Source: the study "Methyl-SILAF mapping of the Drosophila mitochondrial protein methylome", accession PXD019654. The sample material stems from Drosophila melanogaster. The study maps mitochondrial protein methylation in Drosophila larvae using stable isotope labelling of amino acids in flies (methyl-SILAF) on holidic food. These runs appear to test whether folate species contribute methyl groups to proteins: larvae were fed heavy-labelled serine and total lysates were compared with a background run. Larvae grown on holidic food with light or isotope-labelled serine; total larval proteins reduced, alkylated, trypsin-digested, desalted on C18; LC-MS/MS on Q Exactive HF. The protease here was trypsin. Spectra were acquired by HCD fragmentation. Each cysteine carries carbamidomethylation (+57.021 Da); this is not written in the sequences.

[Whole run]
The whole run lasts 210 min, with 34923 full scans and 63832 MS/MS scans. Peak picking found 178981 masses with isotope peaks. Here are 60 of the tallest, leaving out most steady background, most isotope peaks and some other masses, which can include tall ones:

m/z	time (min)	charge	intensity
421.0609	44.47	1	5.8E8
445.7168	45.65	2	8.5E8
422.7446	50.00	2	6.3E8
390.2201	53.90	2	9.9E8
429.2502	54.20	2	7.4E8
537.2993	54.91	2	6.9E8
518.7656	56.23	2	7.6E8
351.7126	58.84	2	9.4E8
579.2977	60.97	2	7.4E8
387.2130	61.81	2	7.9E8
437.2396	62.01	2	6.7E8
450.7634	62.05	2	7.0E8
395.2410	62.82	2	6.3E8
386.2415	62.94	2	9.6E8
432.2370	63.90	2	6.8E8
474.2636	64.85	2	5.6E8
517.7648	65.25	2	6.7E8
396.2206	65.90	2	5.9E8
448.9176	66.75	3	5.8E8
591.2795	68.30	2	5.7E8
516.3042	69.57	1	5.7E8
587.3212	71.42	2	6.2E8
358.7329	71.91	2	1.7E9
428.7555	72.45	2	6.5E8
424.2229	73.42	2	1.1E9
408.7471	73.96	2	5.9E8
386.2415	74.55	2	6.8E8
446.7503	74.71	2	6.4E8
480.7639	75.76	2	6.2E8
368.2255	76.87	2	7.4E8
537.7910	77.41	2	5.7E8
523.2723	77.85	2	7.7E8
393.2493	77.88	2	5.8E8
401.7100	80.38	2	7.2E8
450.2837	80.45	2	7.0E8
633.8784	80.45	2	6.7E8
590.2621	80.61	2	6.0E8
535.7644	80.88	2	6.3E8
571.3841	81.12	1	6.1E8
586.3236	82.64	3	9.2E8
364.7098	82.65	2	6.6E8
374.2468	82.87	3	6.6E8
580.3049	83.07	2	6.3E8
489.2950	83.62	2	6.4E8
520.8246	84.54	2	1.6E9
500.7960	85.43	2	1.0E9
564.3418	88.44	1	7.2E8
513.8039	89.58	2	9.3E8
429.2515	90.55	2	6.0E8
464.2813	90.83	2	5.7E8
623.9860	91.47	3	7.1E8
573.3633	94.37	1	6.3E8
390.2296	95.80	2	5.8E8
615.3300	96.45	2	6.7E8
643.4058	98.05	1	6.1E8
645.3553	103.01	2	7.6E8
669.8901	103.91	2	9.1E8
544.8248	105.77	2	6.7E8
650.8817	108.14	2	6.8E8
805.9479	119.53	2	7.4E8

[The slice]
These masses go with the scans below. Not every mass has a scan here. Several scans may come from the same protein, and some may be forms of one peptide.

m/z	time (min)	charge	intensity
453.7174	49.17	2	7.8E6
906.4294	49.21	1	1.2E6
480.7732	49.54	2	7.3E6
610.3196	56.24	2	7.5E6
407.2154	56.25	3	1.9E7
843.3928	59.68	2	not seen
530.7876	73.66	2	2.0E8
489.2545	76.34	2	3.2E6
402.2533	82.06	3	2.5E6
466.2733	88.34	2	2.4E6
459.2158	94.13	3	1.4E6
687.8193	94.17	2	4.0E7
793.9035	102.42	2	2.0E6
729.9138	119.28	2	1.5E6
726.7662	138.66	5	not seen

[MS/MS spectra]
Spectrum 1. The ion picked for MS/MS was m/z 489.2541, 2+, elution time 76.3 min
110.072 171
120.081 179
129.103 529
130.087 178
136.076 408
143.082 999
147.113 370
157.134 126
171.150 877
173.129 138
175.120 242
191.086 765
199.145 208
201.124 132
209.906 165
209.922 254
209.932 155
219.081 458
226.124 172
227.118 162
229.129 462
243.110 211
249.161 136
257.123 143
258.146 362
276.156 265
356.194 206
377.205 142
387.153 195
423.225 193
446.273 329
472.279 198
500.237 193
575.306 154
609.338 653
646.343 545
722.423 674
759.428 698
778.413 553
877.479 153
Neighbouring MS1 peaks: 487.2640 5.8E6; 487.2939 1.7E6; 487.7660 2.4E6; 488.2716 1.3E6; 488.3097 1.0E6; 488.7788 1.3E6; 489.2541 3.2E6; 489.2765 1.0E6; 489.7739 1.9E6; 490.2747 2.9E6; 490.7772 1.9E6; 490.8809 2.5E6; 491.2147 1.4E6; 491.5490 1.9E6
Peak assignments: 147.11 [y1], 575.31 [y5], 646.34 [y6], 759.43 [y7], 219.08 [b2], 129.10 [y1-H2O], 130.09 [y1-NH3], 191.09 [a2], 387.15 [internal AEDA]
Top hit: SMLAEDAIK
Reliability: high
Alternatives: none found
Protein: Iron-sulfur cluster assembly enzyme IscU (IscU, Q9VHK6)

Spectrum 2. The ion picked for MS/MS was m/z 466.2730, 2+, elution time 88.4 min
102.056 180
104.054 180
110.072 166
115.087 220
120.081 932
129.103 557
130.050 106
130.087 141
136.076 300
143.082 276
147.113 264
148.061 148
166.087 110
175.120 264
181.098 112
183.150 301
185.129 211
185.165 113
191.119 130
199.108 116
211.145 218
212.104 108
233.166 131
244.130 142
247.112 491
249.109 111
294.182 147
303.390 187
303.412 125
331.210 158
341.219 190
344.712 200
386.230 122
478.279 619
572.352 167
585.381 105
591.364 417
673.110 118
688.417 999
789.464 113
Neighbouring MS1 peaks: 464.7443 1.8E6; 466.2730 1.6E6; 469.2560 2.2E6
Peak assignments: 175.12 [y1], 331.21 [y3], 478.28 [y4], 591.36 [y5], 688.42 [y6], 344.71 [y6 2+], 789.46 [y7], 143.08 [b2], 244.13 [b3], 386.23 [y7-H2O 2+], 115.09 [a2], 181.10 [internal TP-H2O], 183.15 [internal PL-CO], 199.11 [internal TP], 211.15 [internal PL], 120.08 [imm F]
Top hit: AATPLFGVR
Reliability: high
Alternatives: none found
Protein: LD01937p (Dmel\CG12567, Q7PLS1)

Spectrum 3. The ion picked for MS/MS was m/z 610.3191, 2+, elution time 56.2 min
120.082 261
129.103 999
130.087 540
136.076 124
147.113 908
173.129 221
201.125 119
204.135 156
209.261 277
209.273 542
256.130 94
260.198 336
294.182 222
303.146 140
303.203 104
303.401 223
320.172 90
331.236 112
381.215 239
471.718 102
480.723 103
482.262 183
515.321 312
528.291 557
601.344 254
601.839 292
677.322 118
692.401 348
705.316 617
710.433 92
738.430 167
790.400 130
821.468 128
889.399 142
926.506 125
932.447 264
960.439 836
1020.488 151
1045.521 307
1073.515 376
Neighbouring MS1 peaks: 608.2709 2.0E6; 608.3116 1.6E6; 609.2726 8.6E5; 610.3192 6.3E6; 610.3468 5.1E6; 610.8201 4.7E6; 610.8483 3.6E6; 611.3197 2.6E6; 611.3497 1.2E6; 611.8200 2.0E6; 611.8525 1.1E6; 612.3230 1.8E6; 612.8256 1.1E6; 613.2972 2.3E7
Peak assignments: 147.11 [y1], 260.20 [y2], 331.24 [y3], 515.32 [y5], 320.17 [b2], 705.32 [b5], 889.40 [b7], 960.44 [b8], 480.72 [b8 2+], 1073.52 [b9], 129.10 [y1-H2O], 130.09 [y1-NH3], 303.15 [b2-NH3], 471.72 [b8-H2O 2+], 677.32 [a5], 932.45 [a8], 1045.52 [a9], 256.13 [internal PSA], 136.08 [imm Y]
Top hit: YRCPQPSALK
Reliability: high
Alternatives: none found
Protein: NADH:ubiquinone oxidoreductase subunit V3 (NdufV3, Q9VZ01)
Probable co-eluting peptide: QKRDPITSFK (2+), giving 294.18 [y2], 381.22 [y3], 482.26 [y4], 528.29 [b4], 692.40 [y6], 738.43 [b6], 926.51 [b8]

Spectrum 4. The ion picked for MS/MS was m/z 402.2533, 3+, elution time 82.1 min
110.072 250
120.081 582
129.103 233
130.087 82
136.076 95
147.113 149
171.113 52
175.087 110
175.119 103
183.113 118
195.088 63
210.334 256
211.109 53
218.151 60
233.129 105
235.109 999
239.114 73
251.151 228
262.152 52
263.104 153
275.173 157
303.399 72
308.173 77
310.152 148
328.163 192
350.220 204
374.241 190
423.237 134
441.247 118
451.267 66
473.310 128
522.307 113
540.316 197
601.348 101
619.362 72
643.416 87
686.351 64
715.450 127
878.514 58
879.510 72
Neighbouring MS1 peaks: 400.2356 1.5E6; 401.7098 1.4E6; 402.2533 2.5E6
Peak assignments: 147.11 [y1], 218.15 [y2], 275.17 [y3], 374.24 [y4], 473.31 [y5], 171.11 [b2], 308.17 [b3], 619.36 [b6], 129.10 [y1-H2O], 130.09 [y1-NH3], 601.35 [b6-H2O], 110.07 [imm H]
Top hit: LGHPLTIVVGAK
Reliability: high
Alternatives: none found
Protein: Probable proline--tRNA ligase, mitochondrial (ProRS-m, Q86P96)

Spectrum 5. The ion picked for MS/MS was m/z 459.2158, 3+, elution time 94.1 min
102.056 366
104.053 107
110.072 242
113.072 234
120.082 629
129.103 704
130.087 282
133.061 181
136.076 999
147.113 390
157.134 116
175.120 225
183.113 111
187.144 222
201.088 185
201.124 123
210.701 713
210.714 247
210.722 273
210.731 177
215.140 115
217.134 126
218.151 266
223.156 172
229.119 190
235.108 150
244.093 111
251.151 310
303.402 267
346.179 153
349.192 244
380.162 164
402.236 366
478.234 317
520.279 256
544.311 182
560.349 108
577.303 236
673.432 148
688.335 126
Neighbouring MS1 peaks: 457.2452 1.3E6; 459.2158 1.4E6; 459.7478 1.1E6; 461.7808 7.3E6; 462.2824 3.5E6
Peak assignments: 147.11 [y1], 218.15 [y2], 349.19 [y3], 478.23 [y4], 577.30 [y5], 235.11 [b2], 129.10 [y1-H2O], 130.09 [y1-NH3], 201.12 [y2-NH3], 688.34 [y6-H2O], 380.16 [b3-H2O], 102.06 [imm E], 104.05 [imm M], 120.08 [imm F], 136.08 [imm Y]
Top hit: FSYAEAEVEMAK picked at isotope +1
Reliability: high
Alternatives: none found
Protein: NADH:ubiquinone oxidoreductase subunit V3 (NdufV3, Q9VZ01)

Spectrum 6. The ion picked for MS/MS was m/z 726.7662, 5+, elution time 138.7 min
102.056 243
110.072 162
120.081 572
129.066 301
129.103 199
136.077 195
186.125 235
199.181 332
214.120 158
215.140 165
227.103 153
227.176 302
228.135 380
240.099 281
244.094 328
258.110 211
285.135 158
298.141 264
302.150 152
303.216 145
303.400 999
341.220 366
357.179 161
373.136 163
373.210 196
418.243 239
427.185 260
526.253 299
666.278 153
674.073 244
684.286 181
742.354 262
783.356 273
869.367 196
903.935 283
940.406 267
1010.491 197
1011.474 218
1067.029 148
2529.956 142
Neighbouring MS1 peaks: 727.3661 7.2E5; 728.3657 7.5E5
Peak assignments: 303.22 [y2], 418.24 [y3], 903.94 [y15 2+], 1010.49 [y17 2+], 1067.03 [y18 2+], 258.11 [b2], 684.29 [b6], 783.36 [b7], 129.10 [y1-H2O], 240.10 [b2-H2O], 666.28 [b6-H2O], 102.06 [a1], 298.14 [internal PEA], 341.22 [internal LLN], 357.18 [internal IEN], 373.14 [internal ENE], 427.19 [internal PEAE], 526.25 [internal PEAEV], 110.07 [imm H]
Top hit: EQPEAEVIENELLLNVGEICGHQELLHDDRK picked at isotope +3
Reliability: fairly high
Alternatives: none found
Protein: Probable proline--tRNA ligase, mitochondrial (ProRS-m, Q86P96)

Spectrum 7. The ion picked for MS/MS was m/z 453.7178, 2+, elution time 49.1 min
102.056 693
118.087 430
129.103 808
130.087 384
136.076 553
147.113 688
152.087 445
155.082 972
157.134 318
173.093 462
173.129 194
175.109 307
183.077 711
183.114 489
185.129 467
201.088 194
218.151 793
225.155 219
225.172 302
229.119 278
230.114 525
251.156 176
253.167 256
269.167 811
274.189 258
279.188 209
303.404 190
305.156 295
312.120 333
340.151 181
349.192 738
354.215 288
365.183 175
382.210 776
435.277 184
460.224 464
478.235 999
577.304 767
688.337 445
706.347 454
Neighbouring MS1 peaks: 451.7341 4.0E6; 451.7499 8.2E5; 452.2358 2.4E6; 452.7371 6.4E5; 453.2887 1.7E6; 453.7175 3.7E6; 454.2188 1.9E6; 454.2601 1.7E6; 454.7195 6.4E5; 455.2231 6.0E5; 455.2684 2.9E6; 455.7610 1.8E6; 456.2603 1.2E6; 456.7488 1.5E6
Peak assignments: 147.11 [y1], 218.15 [y2], 349.19 [y3], 478.24 [y4], 577.30 [y5], 706.35 [y6], 201.09 [b2], 129.10 [y1-H2O], 130.09 [y1-NH3], 460.22 [y4-H2O], 688.34 [y6-H2O], 183.08 [b2-H2O], 312.12 [b3-H2O], 102.06 [a1], 173.09 [a2], 229.12 [internal EV]
Top hit: EAEVEMAK
Reliability: high
Alternatives: none found
Protein: NADH:ubiquinone oxidoreductase subunit V3 (NdufV3, Q9VZ01)

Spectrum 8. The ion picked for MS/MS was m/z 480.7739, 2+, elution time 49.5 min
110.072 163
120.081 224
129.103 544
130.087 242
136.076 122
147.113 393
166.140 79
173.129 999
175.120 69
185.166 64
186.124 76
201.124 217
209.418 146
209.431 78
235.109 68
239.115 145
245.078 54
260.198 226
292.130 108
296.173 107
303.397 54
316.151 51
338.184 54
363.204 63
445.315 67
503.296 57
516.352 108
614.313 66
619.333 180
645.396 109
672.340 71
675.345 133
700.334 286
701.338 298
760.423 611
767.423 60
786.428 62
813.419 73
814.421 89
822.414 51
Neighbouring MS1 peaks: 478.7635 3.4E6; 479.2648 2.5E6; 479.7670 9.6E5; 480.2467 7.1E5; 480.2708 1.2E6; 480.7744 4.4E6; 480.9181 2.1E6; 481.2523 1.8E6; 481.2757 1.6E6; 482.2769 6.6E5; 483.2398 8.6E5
Peak assignments: 147.11 [y1], 260.20 [y2], 445.32 [y4], 516.35 [y5], 645.40 [y6], 760.42 [y7], 201.12 [b2], 316.15 [b3], 129.10 [y1-H2O], 130.09 [y1-NH3], 173.13 [a2], 186.12 [internal GK], 245.08 [internal DE]
Top hit: SIDEAGKLK
Reliability: high
Alternatives: none found
Protein: Iron-sulfur cluster assembly enzyme IscU (IscU, Q9VHK6)
Probable co-eluting peptide: VERPHFGDEARK (3+), giving 503.30 [y4], 619.33 [b5], 675.35 [y6], 822.41 [y7]

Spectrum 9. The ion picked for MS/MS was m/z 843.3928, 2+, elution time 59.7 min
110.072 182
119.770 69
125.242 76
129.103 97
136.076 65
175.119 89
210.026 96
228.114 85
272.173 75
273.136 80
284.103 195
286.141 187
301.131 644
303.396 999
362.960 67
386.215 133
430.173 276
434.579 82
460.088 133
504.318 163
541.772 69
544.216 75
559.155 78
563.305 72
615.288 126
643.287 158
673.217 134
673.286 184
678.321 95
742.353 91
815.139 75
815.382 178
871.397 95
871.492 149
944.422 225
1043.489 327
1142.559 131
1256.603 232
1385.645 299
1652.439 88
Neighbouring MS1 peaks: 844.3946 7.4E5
Peak assignments: 175.12 [y1], 272.17 [y2], 386.22 [y3], 678.32 [y5], 815.38 [y6], 944.42 [y7], 1043.49 [y8], 1142.56 [y9], 1256.60 [y10], 1385.65 [y11], 301.13 [b2], 430.17 [b3], 544.22 [b4], 643.29 [b5], 742.35 [b6], 871.40 [b7], 273.14 [a2], 615.29 [a5], 110.07 [imm H], 136.08 [imm Y]
Top hit: YHENVVEHYENPR
Reliability: high
Alternatives: none found
Protein: Iron-sulfur cluster assembly enzyme IscU (IscU, Q9VHK6)

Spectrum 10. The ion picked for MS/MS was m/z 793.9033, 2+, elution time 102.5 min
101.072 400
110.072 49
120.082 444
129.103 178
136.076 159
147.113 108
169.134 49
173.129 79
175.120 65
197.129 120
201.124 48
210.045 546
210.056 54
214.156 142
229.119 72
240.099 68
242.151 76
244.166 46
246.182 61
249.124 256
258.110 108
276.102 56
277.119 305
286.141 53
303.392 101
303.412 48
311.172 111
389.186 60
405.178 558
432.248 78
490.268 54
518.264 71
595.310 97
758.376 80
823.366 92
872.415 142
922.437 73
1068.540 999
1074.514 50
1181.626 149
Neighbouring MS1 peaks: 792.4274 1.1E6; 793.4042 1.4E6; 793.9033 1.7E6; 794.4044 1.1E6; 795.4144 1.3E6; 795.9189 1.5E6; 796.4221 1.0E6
Peak assignments: 147.11 [y1], 246.18 [y2], 432.25 [y4], 595.31 [y5], 758.38 [y6], 872.42 [y7], 1068.54 [y9], 1181.63 [y10], 277.12 [b2], 405.18 [b3], 518.26 [b4], 129.10 [y1-H2O], 249.12 [a2], 490.27 [a4], 169.13 [internal PV-CO], 197.13 [internal PV], 201.12 [internal EV-CO], 214.16 [internal QL-CO], 229.12 [internal EV], 240.10 [internal EQ-H2O], 242.15 [internal QL], 258.11 [internal EQ], 286.14 [internal GEV], 311.17 [internal PVN], 101.07 [imm Q], 120.08 [imm F], 136.08 [imm Y]
Top hit: FEQLPVNYYGEVK picked at isotope +1
Reliability: high
Alternatives: none found
Protein: Protein mesh (mesh, Q0KHY3)

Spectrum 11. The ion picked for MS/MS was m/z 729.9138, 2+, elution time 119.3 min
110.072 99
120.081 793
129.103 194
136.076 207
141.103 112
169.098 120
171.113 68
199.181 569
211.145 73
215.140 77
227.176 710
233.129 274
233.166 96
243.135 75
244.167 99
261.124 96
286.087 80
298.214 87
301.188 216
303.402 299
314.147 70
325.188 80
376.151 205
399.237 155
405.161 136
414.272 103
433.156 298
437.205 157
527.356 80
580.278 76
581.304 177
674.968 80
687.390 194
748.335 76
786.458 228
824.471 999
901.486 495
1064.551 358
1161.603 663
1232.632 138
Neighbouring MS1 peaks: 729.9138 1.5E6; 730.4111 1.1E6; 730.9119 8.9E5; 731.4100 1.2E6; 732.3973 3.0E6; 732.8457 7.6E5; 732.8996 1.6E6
Peak assignments: 244.17 [y2], 301.19 [y3], 414.27 [y4], 527.36 [y5], 687.39 [y6], 786.46 [y7], 901.49 [y8], 1064.55 [y9], 1161.60 [y10], 581.30 [y10 2+], 1232.63 [y11], 227.18 [b2], 298.21 [b3], 129.10 [y1-H2O], 199.18 [a2], 141.10 [internal AP-CO], 169.10 [internal AP], 171.11 [internal IG], 233.13 [internal PY-CO], 261.12 [internal PY], 376.15 [internal PYD], 748.34 [internal PYDVCL], 136.08 [imm Y]
Top hit: LLAPYDVCLIGPK
Reliability: fairly high
Alternatives: none found
Protein: Probable proline--tRNA ligase, mitochondrial (ProRS-m, Q86P96)

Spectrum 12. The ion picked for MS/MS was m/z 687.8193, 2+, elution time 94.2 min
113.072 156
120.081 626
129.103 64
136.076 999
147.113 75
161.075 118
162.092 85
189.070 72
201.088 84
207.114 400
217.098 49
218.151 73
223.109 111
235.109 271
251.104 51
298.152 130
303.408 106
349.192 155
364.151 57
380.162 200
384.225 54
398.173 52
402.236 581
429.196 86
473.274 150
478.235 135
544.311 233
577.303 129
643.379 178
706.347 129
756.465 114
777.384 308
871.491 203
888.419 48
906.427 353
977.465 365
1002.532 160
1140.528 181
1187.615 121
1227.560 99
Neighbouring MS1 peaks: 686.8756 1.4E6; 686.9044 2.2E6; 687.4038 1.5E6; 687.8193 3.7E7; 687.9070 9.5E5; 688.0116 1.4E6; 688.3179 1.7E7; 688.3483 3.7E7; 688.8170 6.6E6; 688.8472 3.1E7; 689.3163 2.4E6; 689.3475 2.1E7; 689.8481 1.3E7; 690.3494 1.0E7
Compared with scan 7, this peptide measures about 468.20 Da heavier. Recurring here: scan 7's y1, y2, y3, y4, y5 and y6.
Peak assignments: 147.11 [y1], 218.15 [y2], 349.19 [y3], 478.24 [y4], 577.30 [y5], 706.35 [y6], 777.38 [y7], 906.43 [y8], 977.47 [y9], 1140.53 [y10], 1227.56 [y11], 235.11 [b2], 398.17 [b3], 129.10 [y1-H2O], 888.42 [y8-H2O], 217.10 [b2-H2O], 380.16 [b3-H2O], 207.11 [a2], 201.09 [internal AE], 223.11 [internal SY-CO], 251.10 [internal SY], 364.15 [internal YAE], 120.08 [imm F], 136.08 [imm Y]
Top hit: FSYAEAEVEMAK
Reliability: high
Alternatives: none found
Protein: NADH:ubiquinone oxidoreductase subunit V3 (NdufV3, Q9VZ01)
Probable co-eluting peptide: GMGGAMDLVAAPGTK (2+), giving 189.07 [b2], 402.24 [y4], 473.27 [y5], 544.31 [y6], 643.38 [y7], 756.47 [y8], 871.49 [y9], 1002.53 [y10], 1187.62 [y13]

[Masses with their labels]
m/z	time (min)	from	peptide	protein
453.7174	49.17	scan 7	EAEVEMAK	NdufV3
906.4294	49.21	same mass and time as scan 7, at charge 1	EAEVEMAK	NdufV3
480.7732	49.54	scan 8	SIDEAGKLK	IscU
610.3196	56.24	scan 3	YRCPQPSALK	NdufV3
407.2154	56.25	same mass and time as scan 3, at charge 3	YRCPQPSALK	NdufV3
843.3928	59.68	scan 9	YHENVVEHYENPR	IscU
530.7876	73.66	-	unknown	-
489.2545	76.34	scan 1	SMLAEDAIK	IscU
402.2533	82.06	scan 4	LGHPLTIVVGAK	ProRS-m
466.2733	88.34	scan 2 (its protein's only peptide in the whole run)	AATPLFGVR	LD01937p (Q7PLS1) (rests on one peptide)
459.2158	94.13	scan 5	FSYAEAEVEMAK picked at isotope +1	NdufV3
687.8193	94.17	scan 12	FSYAEAEVEMAK	NdufV3
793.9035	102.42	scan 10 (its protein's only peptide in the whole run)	FEQLPVNYYGEVK picked at isotope +1	mesh (rests on one peptide)
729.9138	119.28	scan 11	LLAPYDVCLIGPK	ProRS-m
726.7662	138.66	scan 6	EQPEAEVIENELLLNVGEICGHQELLHDDRK picked at isotope +3	ProRS-m

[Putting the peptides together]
- Scans 1, 8 and 9: 3 peptides of Iron-sulfur cluster assembly enzyme IscU (IscU, Q9VHK6). These scans cover residues 26-38, 104-112 and 130-138 of its 154 residues.
- Scans 3, 5, 7 and 12: 3 peptides of NADH:ubiquinone oxidoreductase subunit V3 (NdufV3, Q9VZ01). These scans cover residues 88-109 of its 109 residues.
- Scans 4, 6 and 11: 3 peptides of Probable proline--tRNA ligase, mitochondrial (ProRS-m, Q86P96). These scans cover residues 325-337, 342-372 and 386-397 of its 458 residues.